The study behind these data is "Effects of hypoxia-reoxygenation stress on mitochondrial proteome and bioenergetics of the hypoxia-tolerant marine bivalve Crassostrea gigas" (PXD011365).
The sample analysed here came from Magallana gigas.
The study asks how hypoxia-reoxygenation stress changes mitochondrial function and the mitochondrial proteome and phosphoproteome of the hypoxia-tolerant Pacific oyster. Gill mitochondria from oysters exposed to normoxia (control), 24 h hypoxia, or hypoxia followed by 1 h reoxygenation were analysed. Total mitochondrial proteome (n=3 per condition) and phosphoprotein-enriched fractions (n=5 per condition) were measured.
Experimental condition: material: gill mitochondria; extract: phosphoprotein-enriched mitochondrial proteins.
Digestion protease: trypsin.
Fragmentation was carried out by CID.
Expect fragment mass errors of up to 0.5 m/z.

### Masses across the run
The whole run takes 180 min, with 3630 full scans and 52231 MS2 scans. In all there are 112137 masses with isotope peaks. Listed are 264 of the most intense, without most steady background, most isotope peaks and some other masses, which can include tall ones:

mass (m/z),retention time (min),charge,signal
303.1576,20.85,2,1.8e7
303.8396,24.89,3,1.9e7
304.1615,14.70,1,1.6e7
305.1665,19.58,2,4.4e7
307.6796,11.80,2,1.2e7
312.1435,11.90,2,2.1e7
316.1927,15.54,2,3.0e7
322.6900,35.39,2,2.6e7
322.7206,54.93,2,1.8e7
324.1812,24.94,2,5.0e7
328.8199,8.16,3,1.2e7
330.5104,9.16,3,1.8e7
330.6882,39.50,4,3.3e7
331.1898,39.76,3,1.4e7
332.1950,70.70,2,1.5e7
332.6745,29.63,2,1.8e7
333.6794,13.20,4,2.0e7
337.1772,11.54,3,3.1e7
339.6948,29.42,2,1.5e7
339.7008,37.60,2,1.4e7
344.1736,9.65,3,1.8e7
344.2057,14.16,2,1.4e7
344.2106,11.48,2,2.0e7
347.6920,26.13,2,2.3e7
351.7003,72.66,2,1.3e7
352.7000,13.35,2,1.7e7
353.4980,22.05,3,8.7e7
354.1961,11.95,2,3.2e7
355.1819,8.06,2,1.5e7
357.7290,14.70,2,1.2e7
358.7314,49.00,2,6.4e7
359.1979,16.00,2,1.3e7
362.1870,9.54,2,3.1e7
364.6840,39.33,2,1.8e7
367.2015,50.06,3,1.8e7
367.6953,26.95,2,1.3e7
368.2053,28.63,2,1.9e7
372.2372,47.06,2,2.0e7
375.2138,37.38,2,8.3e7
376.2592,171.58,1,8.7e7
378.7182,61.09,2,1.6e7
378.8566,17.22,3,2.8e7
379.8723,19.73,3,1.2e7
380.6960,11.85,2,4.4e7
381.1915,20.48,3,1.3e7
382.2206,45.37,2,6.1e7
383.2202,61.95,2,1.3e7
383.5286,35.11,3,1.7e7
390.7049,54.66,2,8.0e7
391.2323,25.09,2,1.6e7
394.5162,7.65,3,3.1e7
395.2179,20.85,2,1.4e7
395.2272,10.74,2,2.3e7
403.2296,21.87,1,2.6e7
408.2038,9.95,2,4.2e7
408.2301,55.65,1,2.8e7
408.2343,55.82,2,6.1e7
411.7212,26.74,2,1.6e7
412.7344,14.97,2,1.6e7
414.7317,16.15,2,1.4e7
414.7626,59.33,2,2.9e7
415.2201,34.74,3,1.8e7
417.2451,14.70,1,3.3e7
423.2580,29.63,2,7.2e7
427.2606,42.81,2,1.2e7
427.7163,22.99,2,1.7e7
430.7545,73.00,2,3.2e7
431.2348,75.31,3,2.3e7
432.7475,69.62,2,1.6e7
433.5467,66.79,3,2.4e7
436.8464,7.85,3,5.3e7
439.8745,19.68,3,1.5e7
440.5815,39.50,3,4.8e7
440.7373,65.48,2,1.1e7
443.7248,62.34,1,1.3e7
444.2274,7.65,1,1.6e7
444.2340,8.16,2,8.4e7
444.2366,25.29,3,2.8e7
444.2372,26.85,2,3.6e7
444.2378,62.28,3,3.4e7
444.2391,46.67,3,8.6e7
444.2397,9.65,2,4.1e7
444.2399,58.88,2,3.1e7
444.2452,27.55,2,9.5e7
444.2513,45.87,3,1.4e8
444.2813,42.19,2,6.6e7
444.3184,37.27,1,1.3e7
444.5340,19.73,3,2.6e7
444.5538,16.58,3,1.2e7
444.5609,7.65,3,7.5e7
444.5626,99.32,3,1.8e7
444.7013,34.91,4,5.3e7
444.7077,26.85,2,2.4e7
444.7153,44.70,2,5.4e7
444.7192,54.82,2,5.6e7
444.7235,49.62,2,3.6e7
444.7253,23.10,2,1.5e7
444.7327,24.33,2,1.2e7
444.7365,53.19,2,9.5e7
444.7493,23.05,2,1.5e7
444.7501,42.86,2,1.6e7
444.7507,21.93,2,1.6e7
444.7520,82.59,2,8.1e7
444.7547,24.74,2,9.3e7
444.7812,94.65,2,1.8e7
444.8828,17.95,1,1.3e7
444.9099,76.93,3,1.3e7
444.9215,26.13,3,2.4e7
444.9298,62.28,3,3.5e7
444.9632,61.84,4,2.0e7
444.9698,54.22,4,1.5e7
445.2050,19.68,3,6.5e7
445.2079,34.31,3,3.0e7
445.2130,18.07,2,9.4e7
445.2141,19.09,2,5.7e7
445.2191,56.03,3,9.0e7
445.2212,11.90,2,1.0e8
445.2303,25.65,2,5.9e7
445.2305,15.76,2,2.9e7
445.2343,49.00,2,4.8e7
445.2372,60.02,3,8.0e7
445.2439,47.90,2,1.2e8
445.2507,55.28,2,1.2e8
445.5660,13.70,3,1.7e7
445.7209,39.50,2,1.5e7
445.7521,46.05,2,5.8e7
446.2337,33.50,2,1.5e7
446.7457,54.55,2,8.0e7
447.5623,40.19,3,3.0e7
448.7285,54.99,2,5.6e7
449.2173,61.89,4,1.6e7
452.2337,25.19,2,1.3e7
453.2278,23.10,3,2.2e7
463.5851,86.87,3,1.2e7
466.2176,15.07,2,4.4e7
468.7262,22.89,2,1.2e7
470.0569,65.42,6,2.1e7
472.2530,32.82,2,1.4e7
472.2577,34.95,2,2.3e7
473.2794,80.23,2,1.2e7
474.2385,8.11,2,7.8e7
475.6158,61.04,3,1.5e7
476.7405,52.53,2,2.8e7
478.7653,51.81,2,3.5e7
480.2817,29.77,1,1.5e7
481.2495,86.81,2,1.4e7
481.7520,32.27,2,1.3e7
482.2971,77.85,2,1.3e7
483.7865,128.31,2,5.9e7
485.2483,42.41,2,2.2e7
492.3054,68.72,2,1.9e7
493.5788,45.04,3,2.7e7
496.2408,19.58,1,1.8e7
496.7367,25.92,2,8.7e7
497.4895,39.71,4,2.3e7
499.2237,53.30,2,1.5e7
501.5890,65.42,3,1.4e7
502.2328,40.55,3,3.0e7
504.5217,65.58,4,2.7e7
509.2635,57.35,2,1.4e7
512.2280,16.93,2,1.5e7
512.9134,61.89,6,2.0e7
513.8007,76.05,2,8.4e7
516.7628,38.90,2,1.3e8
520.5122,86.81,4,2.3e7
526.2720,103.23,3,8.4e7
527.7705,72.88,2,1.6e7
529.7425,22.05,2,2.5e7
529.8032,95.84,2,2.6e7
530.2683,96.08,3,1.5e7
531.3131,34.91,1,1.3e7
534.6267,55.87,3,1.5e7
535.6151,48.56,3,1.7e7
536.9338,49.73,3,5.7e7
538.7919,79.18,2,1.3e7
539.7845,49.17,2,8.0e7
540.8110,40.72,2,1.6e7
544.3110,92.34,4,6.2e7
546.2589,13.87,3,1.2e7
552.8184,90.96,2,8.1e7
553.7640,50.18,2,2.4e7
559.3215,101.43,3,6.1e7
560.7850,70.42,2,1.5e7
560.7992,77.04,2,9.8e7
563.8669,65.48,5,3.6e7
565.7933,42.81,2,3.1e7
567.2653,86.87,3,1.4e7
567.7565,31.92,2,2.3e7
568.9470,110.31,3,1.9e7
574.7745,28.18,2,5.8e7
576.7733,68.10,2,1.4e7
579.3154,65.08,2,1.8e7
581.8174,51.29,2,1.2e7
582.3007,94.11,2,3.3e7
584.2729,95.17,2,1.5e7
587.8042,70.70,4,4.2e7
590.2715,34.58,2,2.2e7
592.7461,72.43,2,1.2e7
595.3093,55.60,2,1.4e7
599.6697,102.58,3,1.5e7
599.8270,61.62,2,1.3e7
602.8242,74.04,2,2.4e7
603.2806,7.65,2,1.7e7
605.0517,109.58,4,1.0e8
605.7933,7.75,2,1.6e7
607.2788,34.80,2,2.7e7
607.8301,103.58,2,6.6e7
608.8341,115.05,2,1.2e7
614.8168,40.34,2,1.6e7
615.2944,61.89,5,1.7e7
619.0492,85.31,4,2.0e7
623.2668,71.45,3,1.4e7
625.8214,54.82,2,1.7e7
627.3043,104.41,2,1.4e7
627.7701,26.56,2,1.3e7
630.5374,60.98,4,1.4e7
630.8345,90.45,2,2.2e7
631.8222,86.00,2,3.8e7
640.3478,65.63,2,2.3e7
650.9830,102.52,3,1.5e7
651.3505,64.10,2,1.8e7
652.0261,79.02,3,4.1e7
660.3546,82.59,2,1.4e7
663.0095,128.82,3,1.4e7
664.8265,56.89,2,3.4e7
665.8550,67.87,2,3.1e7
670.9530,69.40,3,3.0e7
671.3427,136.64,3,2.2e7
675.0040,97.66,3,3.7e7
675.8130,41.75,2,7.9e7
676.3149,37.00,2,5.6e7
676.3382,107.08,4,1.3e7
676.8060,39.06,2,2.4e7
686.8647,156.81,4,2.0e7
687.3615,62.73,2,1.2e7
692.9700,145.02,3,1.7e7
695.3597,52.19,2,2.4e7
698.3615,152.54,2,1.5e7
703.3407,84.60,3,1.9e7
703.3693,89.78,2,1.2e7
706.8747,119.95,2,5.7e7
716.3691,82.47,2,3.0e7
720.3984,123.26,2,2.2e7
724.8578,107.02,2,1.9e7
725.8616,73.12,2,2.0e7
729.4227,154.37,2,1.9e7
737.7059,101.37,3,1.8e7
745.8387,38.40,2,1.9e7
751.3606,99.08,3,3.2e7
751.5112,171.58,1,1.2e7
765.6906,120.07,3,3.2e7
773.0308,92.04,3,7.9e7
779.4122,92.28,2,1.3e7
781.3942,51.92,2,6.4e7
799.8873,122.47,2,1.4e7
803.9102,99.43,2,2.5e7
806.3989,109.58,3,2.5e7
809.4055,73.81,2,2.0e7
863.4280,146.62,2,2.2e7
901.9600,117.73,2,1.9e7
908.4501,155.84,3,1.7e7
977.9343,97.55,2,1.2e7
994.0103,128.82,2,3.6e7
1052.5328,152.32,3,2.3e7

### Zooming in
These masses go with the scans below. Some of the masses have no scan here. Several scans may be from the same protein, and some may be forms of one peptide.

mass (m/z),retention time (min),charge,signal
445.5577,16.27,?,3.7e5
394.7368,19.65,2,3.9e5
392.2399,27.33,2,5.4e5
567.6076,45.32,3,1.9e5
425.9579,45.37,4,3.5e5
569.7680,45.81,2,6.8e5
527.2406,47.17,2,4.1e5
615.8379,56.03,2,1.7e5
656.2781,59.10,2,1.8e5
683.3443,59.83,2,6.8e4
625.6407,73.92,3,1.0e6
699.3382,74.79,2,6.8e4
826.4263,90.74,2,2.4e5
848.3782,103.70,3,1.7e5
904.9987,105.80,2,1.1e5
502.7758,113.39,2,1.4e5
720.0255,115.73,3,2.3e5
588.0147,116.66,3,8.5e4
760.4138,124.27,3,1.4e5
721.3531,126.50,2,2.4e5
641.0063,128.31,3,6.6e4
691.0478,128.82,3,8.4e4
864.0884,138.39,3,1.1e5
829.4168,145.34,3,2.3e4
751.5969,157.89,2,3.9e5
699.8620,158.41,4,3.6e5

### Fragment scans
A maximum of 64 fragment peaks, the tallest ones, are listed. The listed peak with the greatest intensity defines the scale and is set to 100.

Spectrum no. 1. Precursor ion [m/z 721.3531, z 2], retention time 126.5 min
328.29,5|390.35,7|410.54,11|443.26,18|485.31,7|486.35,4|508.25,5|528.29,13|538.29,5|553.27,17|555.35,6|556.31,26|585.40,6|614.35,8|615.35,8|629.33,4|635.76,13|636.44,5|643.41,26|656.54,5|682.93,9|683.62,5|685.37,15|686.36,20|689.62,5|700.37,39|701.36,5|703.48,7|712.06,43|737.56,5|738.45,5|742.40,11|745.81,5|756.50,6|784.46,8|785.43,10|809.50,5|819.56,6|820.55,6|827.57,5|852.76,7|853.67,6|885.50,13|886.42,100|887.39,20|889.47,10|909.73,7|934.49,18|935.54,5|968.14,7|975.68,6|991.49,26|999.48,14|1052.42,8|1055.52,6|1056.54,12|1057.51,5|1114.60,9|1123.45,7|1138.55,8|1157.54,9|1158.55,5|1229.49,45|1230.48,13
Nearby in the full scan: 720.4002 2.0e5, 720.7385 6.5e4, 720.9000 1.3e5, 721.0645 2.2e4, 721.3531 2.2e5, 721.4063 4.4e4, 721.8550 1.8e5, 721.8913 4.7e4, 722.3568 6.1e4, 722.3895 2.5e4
Assigned peaks: no ion series assigned
Proposed peptide: unassigned

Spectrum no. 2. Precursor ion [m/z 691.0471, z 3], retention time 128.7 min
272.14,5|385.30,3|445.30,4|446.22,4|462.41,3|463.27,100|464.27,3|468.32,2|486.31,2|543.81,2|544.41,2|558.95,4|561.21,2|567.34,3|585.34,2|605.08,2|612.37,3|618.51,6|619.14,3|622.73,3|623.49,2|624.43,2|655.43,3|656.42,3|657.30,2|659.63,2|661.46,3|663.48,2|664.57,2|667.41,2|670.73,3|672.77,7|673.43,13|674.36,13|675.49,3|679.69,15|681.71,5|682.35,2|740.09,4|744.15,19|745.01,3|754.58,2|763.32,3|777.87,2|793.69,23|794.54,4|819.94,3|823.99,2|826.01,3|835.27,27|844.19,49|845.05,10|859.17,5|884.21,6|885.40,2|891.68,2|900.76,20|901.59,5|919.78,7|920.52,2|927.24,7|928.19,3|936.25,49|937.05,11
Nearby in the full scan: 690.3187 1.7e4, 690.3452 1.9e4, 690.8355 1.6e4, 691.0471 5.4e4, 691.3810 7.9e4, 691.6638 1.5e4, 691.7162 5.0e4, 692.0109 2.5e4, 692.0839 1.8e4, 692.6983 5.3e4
Assigned peaks:
- y6, 674.36
- y10++, 558.95
- y12++ +LQ, 679.69
- y13++ +E, 744.15
- y14++ +V, 793.69
- y15++ +T, 844.19
- y16++ +L, 900.76
- y17++ +A, 936.25
- b3 +AEA, 272.14
- b4 +L, 385.30
- b5 +T, 486.31
- b6 +V, 585.34
- y6-H2O, 656.42
- b6-H2O, 567.34
- y15-H2O++ or y15-NH3++, 835.27
- y6 isotope, 675.49
Proposed peptide: AEALTVELQQAKDELATLK
How sure: confident

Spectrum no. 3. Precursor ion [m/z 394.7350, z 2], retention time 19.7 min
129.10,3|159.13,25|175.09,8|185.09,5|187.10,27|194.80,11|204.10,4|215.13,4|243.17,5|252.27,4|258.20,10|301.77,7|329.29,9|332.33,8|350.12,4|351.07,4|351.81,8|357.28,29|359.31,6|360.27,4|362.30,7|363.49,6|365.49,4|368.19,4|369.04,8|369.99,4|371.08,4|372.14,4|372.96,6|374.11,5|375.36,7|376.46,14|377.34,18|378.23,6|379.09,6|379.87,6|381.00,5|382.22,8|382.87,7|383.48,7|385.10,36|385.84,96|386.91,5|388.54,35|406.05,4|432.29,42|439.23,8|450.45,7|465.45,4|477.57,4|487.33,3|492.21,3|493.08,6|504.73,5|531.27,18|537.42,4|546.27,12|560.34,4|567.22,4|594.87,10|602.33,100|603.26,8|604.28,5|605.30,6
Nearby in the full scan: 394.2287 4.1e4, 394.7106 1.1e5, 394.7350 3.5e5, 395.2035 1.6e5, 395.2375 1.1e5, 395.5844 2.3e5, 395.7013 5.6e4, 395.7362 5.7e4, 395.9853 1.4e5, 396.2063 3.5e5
Assigned peaks:
- y1 +R, 175.09
- y4 +GTV, 432.29
- y5 +V, 531.27
- y6 +A, 602.33
- b2 +SV, 187.10
- b3 +A, 258.20
- a2, 159.13
- b4 or y3-H2O, 357.28
- prec-H2O++, 385.84
- y6 isotope, 603.26
Proposed peptide: SVAVGTVR
How sure: confident

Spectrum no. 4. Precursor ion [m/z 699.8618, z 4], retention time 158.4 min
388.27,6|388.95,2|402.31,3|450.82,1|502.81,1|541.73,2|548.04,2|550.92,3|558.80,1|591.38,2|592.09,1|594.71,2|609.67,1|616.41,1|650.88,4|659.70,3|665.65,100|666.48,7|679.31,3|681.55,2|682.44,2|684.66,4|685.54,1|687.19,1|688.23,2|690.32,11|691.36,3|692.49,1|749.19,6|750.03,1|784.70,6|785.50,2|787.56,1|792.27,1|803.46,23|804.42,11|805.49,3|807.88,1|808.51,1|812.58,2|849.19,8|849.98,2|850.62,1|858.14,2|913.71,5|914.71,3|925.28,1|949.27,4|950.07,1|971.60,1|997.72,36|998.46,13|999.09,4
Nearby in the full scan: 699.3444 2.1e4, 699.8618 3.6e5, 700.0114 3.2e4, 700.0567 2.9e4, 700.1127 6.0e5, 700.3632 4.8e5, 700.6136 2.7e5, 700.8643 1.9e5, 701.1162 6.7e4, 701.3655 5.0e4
Assigned peaks:
- y11++, 591.38
- y12++ +W, 684.66
- y13++ +E, 749.19
- y14++ +A, 784.70
- y16++ +EE, 913.71
- y17++ +A, 949.27
- y18++ +P, 997.72
- y18+++, 665.65
- b5, 690.32
- b6 +I, 803.46
- b9++ +PAE, 550.92
- b11++ +EA, 650.88
- y15++ or b14-H2O++, 849.19
- b5 isotope, 691.36
- b6 isotope, 804.42
Proposed peptide: YHEFIIPAEEAEWVGLTITEALHK
How sure: fairly confident

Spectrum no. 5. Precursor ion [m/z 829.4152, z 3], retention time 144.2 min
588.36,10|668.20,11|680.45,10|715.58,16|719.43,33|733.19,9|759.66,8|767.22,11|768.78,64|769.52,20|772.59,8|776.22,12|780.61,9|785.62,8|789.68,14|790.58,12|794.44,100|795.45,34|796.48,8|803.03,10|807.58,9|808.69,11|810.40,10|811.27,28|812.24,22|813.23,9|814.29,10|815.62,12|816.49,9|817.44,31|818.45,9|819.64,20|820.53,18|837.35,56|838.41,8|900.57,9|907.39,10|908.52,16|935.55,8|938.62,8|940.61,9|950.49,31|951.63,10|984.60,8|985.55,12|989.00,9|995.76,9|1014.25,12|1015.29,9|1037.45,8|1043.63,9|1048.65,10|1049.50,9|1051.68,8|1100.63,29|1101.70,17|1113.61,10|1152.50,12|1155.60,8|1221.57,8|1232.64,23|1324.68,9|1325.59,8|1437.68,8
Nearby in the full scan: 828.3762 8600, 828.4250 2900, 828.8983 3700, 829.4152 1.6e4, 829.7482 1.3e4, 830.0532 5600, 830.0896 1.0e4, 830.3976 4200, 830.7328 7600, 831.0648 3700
Assigned peaks:
- y7, 837.35
- y8 +L, 950.49
- b8, 817.44
- b12, 1324.68
- b13 +L, 1437.68
- b13++, 719.43
- b14++ +V, 768.78
- b18++, 989.00
- b8 isotope, 818.45
- y7 isotope, 838.41
- y8 isotope, 951.63
- b12 isotope, 1325.59
Proposed peptide: TAVVFDPSNTYELVLPDDVTYK
How sure: fairly confident

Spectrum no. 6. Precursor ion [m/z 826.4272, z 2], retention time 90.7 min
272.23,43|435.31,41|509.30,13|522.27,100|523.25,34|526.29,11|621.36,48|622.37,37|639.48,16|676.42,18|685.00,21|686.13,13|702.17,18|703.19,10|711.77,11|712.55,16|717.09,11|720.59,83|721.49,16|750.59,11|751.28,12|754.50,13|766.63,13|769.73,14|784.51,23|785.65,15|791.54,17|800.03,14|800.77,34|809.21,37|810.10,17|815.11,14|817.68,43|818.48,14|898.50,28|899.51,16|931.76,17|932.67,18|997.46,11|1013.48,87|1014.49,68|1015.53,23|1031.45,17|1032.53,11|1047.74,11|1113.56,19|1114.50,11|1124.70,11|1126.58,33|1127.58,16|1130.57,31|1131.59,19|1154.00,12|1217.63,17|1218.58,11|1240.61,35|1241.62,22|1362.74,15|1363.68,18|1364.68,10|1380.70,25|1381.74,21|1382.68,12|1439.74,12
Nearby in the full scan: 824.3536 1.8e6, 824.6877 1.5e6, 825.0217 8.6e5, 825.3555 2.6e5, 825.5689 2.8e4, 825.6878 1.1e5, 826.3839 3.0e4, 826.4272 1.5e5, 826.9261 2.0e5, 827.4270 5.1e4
Assigned peaks:
- y2 +PR, 272.23
- y3 +Y, 435.31
- y4 +S, 522.27
- y5 +V, 621.36
- y6 +Y, 784.51
- y7 +N, 898.50
- y8 +D, 1013.48
- y9 +L, 1126.58
- y10 +N, 1240.61
- y11++ +Q, 685.00
- y12 +A, 1439.74
- y12++, 720.59
- b5, 526.29
- b6 +L, 639.48
- b7 +D, 754.50
- b9 +NY, 1031.45
- b10 +V, 1130.57
- b11 +S, 1217.63
- b12 +Y, 1380.70
- b5-NH3, 509.30
- b10-NH3, 1113.56
- b12-H2O, 1362.74
- b12-NH3, 1363.68
- prec-H2O++, 817.68
- y4 isotope, 523.25
- y7 isotope, 899.51
- y8 isotope, 1014.49
- b9 isotope, 1032.53
- b10-NH3 isotope, 1114.50
- y9 isotope, 1127.58
- b10 isotope, 1131.59
- b11 isotope, 1218.58
- y10 isotope, 1241.62
- b12-NH3 isotope, 1364.68
- b12 isotope, 1381.74
Proposed peptide: LVAQNLDNYVSYPR
How sure: confident

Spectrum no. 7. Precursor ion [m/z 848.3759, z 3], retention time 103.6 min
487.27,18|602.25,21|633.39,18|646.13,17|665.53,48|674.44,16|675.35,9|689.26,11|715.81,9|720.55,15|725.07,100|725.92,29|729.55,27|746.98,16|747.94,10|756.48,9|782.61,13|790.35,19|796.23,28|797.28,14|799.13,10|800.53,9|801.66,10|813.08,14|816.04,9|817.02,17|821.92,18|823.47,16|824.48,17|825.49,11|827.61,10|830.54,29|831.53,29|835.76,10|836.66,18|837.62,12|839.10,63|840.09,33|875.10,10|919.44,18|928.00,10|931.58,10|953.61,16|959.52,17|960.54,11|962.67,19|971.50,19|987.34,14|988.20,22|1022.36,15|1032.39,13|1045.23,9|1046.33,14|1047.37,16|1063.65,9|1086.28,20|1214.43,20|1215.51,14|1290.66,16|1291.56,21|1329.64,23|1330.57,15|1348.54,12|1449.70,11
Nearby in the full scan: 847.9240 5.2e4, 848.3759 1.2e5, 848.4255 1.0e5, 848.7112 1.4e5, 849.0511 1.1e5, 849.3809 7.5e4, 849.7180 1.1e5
Assigned peaks: no ion series assigned
Proposed peptide: unassigned

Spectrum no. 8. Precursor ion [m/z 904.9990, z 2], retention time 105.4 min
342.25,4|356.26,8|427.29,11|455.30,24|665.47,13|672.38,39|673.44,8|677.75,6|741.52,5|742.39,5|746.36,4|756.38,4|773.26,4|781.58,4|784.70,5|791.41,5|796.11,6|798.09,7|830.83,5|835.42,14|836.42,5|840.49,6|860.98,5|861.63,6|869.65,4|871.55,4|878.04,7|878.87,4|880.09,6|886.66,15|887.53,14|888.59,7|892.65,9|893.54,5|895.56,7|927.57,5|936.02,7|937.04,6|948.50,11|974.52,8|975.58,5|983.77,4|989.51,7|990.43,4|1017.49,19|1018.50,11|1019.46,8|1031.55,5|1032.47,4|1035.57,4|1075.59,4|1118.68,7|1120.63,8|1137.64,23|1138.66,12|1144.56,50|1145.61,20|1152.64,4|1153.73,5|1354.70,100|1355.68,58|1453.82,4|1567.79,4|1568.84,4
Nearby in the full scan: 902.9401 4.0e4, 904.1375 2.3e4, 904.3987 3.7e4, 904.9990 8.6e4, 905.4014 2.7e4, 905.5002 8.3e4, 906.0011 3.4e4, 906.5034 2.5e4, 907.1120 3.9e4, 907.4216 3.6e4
Assigned peaks:
- y6, 672.38
- y7 +Y, 835.42
- y8 +L, 948.50
- y10 +PV, 1144.56
- y12 +PI, 1354.70
- y13 +V, 1453.82
- y14 +N, 1567.79
- b3 +IQN, 356.26
- b4 +V, 455.30
- b6 +PI, 665.47
- b8 +PV, 861.63
- b9 +L, 974.52
- b10 +Y, 1137.64
- b10-NH3, 1120.63
- a4, 427.29
- y6 isotope, 673.44
- y7 isotope, 836.42
- b9 isotope, 975.58
- b10 isotope, 1138.66
- y10 isotope, 1145.61
- y12 isotope, 1355.68
- y14 isotope, 1568.84
Proposed peptide: IQNVPIPVLYPQDANK
How sure: fairly confident

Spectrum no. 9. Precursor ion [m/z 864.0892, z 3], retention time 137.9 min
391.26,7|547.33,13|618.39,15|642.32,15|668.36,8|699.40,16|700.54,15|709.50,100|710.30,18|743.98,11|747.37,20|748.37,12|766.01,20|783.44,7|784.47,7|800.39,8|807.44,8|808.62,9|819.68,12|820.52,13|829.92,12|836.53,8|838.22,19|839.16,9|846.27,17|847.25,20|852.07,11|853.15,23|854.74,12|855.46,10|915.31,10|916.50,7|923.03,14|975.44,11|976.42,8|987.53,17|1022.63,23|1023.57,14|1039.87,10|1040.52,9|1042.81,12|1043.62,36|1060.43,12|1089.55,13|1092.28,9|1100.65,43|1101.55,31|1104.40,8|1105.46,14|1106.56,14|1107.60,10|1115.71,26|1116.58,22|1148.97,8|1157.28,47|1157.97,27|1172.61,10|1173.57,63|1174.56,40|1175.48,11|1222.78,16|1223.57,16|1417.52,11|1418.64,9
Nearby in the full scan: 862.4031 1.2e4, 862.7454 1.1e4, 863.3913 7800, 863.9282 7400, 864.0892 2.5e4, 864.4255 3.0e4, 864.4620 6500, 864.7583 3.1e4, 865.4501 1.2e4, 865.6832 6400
Assigned peaks:
- y4, 547.33
- y5 +A, 618.39
- y6 +E, 747.37
- y8 +DI, 975.44
- y9 +E, 1104.40
- y12 +PSE, 1417.52
- y12++, 709.50
- y13++ +L, 766.01
- y19++, 1100.65
- y20++ +I, 1157.28
- b3 +NYI, 391.26
- b9, 1060.43
- b10 +L, 1173.57
- b13++ +PSE, 743.98
- b14++ +E, 808.62
- b18++, 1022.63
- b19++ +W, 1115.71
- b21++ +DV, 1222.78
- b7-H2O, 800.39
- b19-H2O++, 1106.56
- y6 isotope, 748.37
- y8 isotope, 976.42
- b10 isotope, 1174.56
- y12 isotope, 1418.64
Proposed peptide: NYIDPSKIELPSEEDIEAWDVK
How sure: confident

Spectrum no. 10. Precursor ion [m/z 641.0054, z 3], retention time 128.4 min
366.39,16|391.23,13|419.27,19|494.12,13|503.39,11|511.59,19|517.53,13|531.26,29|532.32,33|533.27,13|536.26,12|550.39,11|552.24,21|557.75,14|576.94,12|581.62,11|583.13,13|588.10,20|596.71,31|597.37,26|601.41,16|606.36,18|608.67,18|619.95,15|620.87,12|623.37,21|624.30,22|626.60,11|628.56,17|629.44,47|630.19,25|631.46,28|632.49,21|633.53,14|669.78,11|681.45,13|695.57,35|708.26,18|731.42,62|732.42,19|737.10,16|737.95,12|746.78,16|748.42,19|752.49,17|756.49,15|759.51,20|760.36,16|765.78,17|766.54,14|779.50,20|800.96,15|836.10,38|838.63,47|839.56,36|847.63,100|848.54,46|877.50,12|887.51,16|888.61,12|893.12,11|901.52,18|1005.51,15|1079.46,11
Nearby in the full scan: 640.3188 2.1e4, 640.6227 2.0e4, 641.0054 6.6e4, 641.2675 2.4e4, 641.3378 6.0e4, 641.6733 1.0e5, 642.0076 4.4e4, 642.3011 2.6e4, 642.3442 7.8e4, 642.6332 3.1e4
Assigned peaks:
- y4, 419.27
- y5 +I, 532.32
- y6 +V, 631.46
- y7 +Q, 759.51
- y8 +Q, 887.51
- y9++ +V, 494.12
- y16++, 847.63
- b3 +NLY, 391.23
- b13++, 695.57
- b5-H2O, 531.26
- b7-H2O, 731.42
- y5 isotope, 533.27
- b7-H2O isotope, 732.42
- y8 isotope, 888.61
Proposed peptide: NLYGTSLDAVQQVINTGK
How sure: confident

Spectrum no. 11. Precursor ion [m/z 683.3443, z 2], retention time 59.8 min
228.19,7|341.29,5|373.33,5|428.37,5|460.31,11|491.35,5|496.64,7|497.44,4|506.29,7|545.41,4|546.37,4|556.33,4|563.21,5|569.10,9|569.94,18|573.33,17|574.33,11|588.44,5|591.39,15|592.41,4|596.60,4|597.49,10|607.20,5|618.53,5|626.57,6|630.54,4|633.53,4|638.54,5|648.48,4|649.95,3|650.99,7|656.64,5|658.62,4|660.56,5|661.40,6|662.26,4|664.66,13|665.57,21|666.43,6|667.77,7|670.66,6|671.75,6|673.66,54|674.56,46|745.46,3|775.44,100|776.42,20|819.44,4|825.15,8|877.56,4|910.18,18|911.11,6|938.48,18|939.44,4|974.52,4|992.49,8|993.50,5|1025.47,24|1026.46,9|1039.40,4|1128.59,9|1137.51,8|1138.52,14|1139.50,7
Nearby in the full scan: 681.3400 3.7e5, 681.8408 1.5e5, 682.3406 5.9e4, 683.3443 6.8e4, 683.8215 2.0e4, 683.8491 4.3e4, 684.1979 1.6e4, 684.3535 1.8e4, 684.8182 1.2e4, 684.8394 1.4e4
Assigned peaks:
- y4, 506.29
- y5 +T, 607.20
- y7 +PA, 775.44
- y8 +Y, 938.48
- y9 +S, 1025.47
- y10 +I, 1138.52
- y10++, 569.94
- b2 +LN, 228.19
- b3 +I, 341.29
- b4 +S, 428.37
- b5 +Y, 591.39
- y6-NH3, 661.40
- b5-H2O, 573.33
- b5 isotope, 592.41
- y7 isotope, 776.42
- y8 isotope, 939.44
- y9 isotope, 1026.46
- y10 isotope, 1139.50
Proposed peptide: LNISYPATGC(pam)QK
How sure: leaning

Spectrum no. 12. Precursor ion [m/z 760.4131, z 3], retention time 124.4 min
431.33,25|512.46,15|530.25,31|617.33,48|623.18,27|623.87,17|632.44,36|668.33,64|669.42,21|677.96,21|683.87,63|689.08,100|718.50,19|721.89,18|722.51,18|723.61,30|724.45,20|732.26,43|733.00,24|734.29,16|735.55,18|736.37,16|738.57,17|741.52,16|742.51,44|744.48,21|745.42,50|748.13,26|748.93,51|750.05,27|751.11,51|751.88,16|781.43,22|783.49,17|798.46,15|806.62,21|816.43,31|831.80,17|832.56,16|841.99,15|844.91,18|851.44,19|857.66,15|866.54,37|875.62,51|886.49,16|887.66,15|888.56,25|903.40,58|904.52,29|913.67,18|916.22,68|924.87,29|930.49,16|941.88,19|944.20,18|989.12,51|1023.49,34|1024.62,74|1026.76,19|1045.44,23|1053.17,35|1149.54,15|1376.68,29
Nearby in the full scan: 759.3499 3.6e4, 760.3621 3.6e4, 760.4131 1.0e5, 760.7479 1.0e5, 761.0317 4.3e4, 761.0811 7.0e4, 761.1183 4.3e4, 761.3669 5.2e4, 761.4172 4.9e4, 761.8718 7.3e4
Assigned peaks:
- y4, 431.33
- y5 +V, 530.25
- y6 +S, 617.33
- y7 +Q, 745.42
- y8 +A, 816.43
- y9 +S, 903.40
- y14++, 741.52
- y17++ +LAC(cam), 913.67
- y19++ +LL, 1026.76
- y20+++ +L, 722.51
- b7, 798.46
- b10 +HLT, 1149.54
- b11++ +N, 632.44
- b12 +I, 1376.68
- b12++, 689.08
- b13++ +S, 732.26
- b15++ +AQ, 831.80
- b16++ +S, 875.62
- b17++ +V, 924.87
- b18++ +Q, 989.12
- b19++ +A, 1024.62
- b20++ +G, 1053.17
- b7-NH3, 781.43
- b13-H2O++, 723.61
- b16-H2O++, 866.54
- y9 isotope, 904.52
Proposed peptide: NLLLLAC(cam)HLTNISAQSVQAGR
How sure: confident

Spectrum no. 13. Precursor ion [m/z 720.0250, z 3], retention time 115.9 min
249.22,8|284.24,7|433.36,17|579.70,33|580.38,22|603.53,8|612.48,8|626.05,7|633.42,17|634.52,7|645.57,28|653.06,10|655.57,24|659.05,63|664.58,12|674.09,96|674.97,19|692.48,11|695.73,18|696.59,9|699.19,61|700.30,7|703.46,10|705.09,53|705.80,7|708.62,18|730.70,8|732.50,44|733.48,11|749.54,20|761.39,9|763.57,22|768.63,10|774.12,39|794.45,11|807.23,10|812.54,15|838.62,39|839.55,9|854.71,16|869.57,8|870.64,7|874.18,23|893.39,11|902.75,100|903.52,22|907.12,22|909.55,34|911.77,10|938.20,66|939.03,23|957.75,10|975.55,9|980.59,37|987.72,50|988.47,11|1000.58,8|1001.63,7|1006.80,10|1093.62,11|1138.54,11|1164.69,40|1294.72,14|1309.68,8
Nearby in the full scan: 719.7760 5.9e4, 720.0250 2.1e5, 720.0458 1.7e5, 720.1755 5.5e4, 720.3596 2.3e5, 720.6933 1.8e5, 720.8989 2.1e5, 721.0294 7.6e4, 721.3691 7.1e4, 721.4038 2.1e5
Assigned peaks:
- y10++, 579.70
- y11++ +M, 645.57
- y12++ +G, 674.09
- y13++ +L, 730.70
- y14++ +S, 774.12
- y15++ +E, 838.62
- y16++ +A, 874.18
- y17++ +G, 902.75
- y18++ +A, 938.20
- y19++ +V, 987.72
- b3 +AIV, 284.24
- b7, 612.48
- b9 +SL, 812.54
- b10 +G, 869.57
- b11 +M, 1000.58
- b9-H2O, 794.45
- b8 or b15-H2O++, 699.19
Proposed peptide: AIVAGAESLGMPSMVHGMFPR
How sure: confident

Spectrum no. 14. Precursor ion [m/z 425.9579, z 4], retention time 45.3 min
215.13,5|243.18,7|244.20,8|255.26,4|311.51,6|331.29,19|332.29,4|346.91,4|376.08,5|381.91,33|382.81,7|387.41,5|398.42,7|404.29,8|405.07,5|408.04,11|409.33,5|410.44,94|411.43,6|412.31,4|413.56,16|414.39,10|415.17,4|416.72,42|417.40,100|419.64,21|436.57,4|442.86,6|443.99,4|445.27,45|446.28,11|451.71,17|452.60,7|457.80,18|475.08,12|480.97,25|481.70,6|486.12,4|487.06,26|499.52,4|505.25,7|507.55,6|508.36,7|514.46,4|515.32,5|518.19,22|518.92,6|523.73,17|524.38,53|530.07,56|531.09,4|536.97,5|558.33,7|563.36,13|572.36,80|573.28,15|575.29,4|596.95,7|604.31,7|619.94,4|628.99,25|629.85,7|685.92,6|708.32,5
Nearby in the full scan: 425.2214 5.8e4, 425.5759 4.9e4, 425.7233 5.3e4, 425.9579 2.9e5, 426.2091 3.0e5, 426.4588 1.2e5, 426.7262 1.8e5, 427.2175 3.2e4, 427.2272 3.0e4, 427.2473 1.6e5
Assigned peaks:
- y2 +PK, 244.20
- y3 +S, 331.29
- y4 +N, 445.27
- y5 +L, 558.33
- y9++, 523.73
- y13+++, 530.07
- b2 +LE, 243.18
- b9++, 572.36
- b9+++, 381.91
- b10++ +L, 628.99
- b10+++, 419.64
- b11+++ +N, 457.80
- b9-H2O++, 563.36
- a2, 215.13
- y4 isotope, 446.28
Proposed peptide: LEEHFKDEDLNSPK
How sure: confident

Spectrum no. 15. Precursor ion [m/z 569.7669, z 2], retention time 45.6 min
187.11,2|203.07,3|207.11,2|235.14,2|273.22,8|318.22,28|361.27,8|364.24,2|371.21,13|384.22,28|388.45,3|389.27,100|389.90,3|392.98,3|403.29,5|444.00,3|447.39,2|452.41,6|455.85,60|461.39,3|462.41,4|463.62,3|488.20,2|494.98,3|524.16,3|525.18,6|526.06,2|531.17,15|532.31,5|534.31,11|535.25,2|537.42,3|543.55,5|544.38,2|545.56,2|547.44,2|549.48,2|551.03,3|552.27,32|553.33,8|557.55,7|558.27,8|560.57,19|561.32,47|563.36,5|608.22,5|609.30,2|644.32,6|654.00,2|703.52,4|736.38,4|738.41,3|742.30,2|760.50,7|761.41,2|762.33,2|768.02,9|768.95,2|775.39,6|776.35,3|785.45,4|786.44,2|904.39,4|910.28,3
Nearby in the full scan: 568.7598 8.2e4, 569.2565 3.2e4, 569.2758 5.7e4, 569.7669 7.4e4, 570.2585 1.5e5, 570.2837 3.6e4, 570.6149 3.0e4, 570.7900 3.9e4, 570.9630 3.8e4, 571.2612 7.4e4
Assigned peaks:
- y3 +NNR, 403.29
- y4 +Q, 531.17
- y5 +L, 644.32
- y6 +M, 775.39
- y7 +E, 904.39
- y8++ +Y, 534.31
- b2 +AY, 235.14
- b3 +E, 364.24
- b5 +ML, 608.22
- b6 +Q, 736.38
- a2, 207.11
- prec-H2O++, 560.57
- y4 isotope, 532.31
- b5 isotope, 609.30
- y6 isotope, 776.35
Proposed peptide: AYEMLQNNR
How sure: confident

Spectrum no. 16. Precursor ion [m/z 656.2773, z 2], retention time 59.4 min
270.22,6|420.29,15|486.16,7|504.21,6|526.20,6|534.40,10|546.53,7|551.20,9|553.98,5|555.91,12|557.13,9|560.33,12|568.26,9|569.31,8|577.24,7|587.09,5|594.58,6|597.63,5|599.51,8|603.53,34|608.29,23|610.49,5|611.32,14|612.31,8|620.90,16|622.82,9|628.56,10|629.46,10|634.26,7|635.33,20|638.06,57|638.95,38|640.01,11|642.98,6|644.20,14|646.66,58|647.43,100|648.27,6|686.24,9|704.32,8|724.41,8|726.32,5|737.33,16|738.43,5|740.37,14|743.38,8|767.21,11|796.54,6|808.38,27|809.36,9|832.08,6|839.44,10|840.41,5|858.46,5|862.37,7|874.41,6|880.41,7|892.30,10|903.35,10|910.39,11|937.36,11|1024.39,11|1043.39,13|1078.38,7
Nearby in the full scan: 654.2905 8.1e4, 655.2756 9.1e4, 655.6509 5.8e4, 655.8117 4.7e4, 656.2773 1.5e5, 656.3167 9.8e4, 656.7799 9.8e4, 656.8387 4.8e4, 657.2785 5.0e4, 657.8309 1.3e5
Assigned peaks:
- y3 +WSK, 420.29
- y4 +M, 551.20
- y5 +G, 608.29
- y6 +E, 737.33
- y7 +A, 808.38
- y8 +E, 937.36
- y9 +S, 1024.39
- y10++ +E, 577.24
- b5, 504.21
- b7 +AE, 704.32
- b9 +GM, 892.30
- b10 +W, 1078.38
- b3-H2O, 270.22
- b5-H2O, 486.16
- b7-H2O, 686.24
- b8-H2O, 743.38
- b9-H2O, 874.41
- prec-H2O++, 647.43
- y6 isotope, 738.43
- y7 isotope, 809.36
Proposed peptide: GTESEAEGMWSK
How sure: confident

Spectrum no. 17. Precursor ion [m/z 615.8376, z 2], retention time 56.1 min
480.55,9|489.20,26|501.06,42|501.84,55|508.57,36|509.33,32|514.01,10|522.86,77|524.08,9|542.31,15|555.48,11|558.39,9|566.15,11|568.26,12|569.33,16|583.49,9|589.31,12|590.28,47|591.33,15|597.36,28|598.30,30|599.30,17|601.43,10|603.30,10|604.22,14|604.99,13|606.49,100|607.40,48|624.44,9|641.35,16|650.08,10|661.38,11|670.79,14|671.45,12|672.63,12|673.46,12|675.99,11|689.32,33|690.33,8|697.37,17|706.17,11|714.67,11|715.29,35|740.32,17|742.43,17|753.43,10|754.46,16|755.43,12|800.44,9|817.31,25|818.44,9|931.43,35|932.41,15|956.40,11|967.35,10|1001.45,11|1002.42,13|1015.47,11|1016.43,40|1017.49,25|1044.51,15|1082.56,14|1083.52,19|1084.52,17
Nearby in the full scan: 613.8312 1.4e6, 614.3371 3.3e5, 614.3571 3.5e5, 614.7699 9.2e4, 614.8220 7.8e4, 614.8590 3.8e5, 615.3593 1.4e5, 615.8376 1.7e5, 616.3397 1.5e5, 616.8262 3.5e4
Assigned peaks:
- y4, 489.20
- y5 +T, 590.28
- y6 +V, 689.32
- y7 +Q, 817.31
- y8 +N, 931.43
- y9 +I, 1044.51
- y9++, 522.86
- b5, 542.31
- b6 +V, 641.35
- b7 +T, 742.43
- b9 +DV, 956.40
- prec-H2O++, 606.49
- y5 isotope, 591.33
- y6 isotope, 690.33
- y7 isotope, 818.44
- y8 isotope, 932.41
Proposed peptide: SVINQVTDVQK
How sure: confident

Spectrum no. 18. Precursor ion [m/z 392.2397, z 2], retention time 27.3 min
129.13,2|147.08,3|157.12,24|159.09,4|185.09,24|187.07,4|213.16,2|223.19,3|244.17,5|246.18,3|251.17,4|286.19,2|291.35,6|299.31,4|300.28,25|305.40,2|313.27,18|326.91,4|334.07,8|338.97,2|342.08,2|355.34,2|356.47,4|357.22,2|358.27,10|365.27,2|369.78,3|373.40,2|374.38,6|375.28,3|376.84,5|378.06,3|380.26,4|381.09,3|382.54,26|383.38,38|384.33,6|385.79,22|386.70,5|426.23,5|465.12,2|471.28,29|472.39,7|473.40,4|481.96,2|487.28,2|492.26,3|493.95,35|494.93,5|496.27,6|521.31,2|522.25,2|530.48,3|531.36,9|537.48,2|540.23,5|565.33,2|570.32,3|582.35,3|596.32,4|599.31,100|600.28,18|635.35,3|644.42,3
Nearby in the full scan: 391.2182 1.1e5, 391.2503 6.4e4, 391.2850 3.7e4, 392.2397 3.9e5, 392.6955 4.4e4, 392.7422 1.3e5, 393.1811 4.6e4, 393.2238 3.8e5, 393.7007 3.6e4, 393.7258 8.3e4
Assigned peaks:
- y1 +K, 147.08
- y2 +P, 244.17
- y3 +N, 358.27
- y4 +L, 471.28
- y5 +Q, 599.31
- y5++, 300.28
- b2 +AI, 185.09
- b3 +Q, 313.27
- b4 +L, 426.23
- b5 +N, 540.23
- y5-NH3, 582.35
- a2, 157.12
- prec-H2O++, 383.38
- y4 isotope, 472.39
- y5 isotope, 600.28
Proposed peptide: AIQLNPK
How sure: confident

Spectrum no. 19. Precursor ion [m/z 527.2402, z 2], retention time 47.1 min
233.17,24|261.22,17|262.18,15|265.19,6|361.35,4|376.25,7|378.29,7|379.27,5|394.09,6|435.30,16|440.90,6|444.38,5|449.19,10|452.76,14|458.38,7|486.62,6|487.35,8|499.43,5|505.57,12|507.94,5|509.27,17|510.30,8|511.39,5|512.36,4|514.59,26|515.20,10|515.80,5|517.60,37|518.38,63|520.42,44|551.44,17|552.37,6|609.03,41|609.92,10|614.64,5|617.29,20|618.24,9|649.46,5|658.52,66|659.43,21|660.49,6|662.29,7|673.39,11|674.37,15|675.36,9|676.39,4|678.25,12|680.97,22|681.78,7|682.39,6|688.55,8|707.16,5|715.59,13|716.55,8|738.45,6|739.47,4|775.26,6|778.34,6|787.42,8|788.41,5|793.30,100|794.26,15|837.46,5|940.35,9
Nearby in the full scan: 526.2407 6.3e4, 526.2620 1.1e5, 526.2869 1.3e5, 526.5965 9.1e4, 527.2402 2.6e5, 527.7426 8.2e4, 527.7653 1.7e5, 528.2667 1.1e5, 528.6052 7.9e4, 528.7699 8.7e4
Assigned peaks:
- y4, 520.42
- y6 +GT, 678.25
- y7 +D, 793.30
- y8 +F, 940.35
- b2 +LF, 261.22
- b3 +D, 376.25
- b6 +GTD, 649.46
- b7 +E, 778.34
- y7-H2O, 775.26
- a2, 233.17
- prec-H2O++, 518.38
- y7 isotope, 794.26
Proposed peptide: LFDGTDEEK
How sure: confident

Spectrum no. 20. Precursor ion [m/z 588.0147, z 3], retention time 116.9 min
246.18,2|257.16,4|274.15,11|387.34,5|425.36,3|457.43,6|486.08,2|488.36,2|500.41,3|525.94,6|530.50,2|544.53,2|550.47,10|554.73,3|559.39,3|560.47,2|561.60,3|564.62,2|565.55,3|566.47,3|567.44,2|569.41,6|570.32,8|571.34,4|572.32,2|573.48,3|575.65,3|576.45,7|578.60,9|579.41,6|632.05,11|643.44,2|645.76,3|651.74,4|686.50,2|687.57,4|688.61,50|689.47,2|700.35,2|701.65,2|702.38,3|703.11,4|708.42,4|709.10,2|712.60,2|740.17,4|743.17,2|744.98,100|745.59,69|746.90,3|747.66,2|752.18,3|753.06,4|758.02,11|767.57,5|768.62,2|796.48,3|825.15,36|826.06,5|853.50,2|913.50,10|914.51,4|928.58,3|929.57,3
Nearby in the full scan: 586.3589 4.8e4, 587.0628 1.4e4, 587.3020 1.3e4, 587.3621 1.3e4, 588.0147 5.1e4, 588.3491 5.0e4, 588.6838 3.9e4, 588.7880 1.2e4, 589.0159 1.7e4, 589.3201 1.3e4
Assigned peaks:
- y6, 687.57
- y8 +PE, 913.50
- y11++ +VLH, 632.05
- y12++ +L, 688.61
- y13++ +I, 744.98
- y14++ +C(cam), 825.15
- y14+++, 550.47
- b2 +IC(cam), 274.15
- b3 +I, 387.34
- b4 +L, 500.41
- b6 +VL, 712.60
- a2, 246.18
- y8 isotope, 914.51
Proposed peptide: IC(cam)ILVLHPESLQVLK
How sure: confident

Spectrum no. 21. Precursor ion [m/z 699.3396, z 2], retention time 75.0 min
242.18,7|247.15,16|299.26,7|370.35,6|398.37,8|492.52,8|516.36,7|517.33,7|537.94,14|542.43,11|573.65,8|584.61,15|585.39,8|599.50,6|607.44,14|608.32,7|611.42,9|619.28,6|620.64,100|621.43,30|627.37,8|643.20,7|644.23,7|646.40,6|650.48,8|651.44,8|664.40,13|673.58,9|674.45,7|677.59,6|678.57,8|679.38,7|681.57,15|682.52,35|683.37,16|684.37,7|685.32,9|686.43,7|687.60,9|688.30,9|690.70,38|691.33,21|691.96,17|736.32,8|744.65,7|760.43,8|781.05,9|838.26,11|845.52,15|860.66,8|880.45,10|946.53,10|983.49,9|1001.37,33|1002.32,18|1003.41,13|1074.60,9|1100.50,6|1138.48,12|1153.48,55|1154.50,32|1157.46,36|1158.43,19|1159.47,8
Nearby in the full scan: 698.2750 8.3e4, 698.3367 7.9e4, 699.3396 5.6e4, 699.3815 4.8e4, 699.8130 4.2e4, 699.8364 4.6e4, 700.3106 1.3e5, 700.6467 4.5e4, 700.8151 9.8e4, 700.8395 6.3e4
Assigned peaks: no ion series assigned
Proposed peptide: no confident match

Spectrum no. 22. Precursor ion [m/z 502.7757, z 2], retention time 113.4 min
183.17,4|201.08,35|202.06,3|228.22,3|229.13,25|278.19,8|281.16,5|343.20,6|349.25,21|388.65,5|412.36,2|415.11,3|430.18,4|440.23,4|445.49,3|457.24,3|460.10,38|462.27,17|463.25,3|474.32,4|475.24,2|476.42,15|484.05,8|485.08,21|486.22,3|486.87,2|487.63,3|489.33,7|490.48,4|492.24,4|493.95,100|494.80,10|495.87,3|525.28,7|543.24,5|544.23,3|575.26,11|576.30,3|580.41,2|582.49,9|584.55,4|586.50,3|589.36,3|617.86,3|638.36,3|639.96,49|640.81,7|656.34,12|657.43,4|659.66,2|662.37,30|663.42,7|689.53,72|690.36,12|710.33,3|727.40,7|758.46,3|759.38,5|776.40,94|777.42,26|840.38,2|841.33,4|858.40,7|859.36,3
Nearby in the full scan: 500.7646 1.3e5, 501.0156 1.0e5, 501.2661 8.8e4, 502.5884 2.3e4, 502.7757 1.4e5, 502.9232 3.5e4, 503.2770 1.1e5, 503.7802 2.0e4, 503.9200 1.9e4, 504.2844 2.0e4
Assigned peaks:
- y2 +MK, 278.19
- y3 +A, 349.25
- y4 +L, 462.27
- y5 +L, 575.26
- y6 +S, 662.37
- y7 +N, 776.40
- b2 +DL, 229.13
- b3 +N, 343.20
- b4 +S, 430.18
- b5 +L, 543.24
- b6 +L, 656.34
- b7 +A, 727.40
- b8 +M, 858.40
- y7-H2O, 758.46
- y7-NH3, 759.38
- b5-H2O, 525.28
- b6-H2O, 638.36
- b7-NH3, 710.33
- b8-H2O, 840.38
- b8-NH3, 841.33
- a2, 201.08
- prec-H2O++, 493.95
- y4 isotope, 463.25
- y5 isotope, 576.30
- b6 isotope, 657.43
- y6 isotope, 663.42
- y7 isotope, 777.42
- b8 isotope, 859.36
Proposed peptide: DLNSLLAMK
How sure: confident

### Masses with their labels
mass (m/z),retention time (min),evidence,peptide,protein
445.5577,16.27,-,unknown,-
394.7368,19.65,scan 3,SVAVGTVR,Multifunctional fusion protein (K1RGD1)
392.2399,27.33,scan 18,AIQLNPK,Regulator of microtubule dynamics protein 2 (A0A8W8I2W4)
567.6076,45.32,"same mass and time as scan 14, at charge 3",LEEHFKDEDLNSPK,"NADH dehydrogenase [ubiquinone] 1 beta subcomplex subunit 11, mitochondrial (A0A8W8LZ40)"
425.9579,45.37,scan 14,LEEHFKDEDLNSPK,"NADH dehydrogenase [ubiquinone] 1 beta subcomplex subunit 11, mitochondrial (A0A8W8LZ40)"
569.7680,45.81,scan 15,AYEMLQNNR,Regulator of microtubule dynamics protein 2 (A0A8W8I2W4)
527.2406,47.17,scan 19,LFDGTDEEK,Regulator of microtubule dynamics protein 2 (A0A8W8I2W4)
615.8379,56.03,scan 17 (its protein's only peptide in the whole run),SVINQVTDVQK,JNK-interacting protein 1 (K1Q453) (rests on one peptide)
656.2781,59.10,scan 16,GTESEAEGMWSK,Ribosome-binding protein 1 (A0A8W8IDF1)
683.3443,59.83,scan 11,LNISYPATGC(pam)QK (uncertain),"40S ribosomal protein S6 (A0A8W8I4X4), if the peptide is right"
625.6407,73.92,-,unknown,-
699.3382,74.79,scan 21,unknown,-
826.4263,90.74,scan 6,LVAQNLDNYVSYPR,Multifunctional fusion protein (K1RGD1)
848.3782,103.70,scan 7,unknown,-
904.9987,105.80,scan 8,IQNVPIPVLYPQDANK,Large ribosomal subunit protein bL28m (K1P1G7)
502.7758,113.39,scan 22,DLNSLLAMK,Large ribosomal subunit protein bL28m (K1P1G7)
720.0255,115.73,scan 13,AIVAGAESLGMPSMVHGMFPR,Ubiquinone biosynthesis protein (A0A8W8JCR9)
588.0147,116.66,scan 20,IC(cam)ILVLHPESLQVLK,MAGUK p55 subfamily member 5 (K1RKA3)
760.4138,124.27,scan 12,NLLLLAC(cam)HLTNISAQSVQAGR,Mitochondrial pyruvate carrier (A0A8W8JL13)
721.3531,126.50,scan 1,unknown,-
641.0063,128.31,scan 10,NLYGTSLDAVQQVINTGK,MAGUK p55 subfamily member 5 (K1RKA3)
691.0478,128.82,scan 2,AEALTVELQQAKDELATLK,Ribosome-binding protein 1 (A0A8W8IDF1)
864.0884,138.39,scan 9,NYIDPSKIELPSEEDIEAWDVK,"NADH dehydrogenase [ubiquinone] 1 beta subcomplex subunit 11, mitochondrial (A0A8W8LZ40)"
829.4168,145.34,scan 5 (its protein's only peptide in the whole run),TAVVFDPSNTYELVLPDDVTYK,ABC transporter domain-containing protein (A0A8W8LR65) (rests on one peptide)
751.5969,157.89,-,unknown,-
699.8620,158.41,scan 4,YHEFIIPAEEAEWVGLTITEALHK,Large ribosomal subunit protein bL28m (K1P1G7)

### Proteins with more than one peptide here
- Scans 2 and 16: 2 peptides of Ribosome-binding protein 1 (A0A8W8IDF1, Magallana gigas). These scans cover residues 434-445 and 863-881 of its 1041 residues.
- Scans 3 and 6: 2 peptides of Multifunctional fusion protein (CGI_10003285, K1RGD1, Magallana gigas). These scans cover residues 303-316 and 337-344 of its 568 residues.
- Scans 4, 8 and 22: 3 peptides of Large ribosomal subunit protein bL28m (CGI_10000355, K1P1G7, Magallana gigas). These scans cover residues 63-78, 154-162 and 191-214 of its 253 residues.
- Scans 9 and 14: 2 peptides of NADH dehydrogenase [ubiquinone] 1 beta subcomplex subunit 11, mitochondrial (A0A8W8LZ40, Magallana gigas). These scans cover residues 62-75 and 148-169 of its 172 residues.
- Scans 10 and 20: 2 peptides of MAGUK p55 subfamily member 5 (CGI_10026838, K1RKA3, Magallana gigas). These scans cover residues 968-1000 of its 1092 residues.
- Scans 15, 18 and 19: 3 peptides of Regulator of microtubule dynamics protein 2 (A0A8W8I2W4, Magallana gigas). These scans cover residues 150-158, 161-169 and 260-266 of its 375 residues.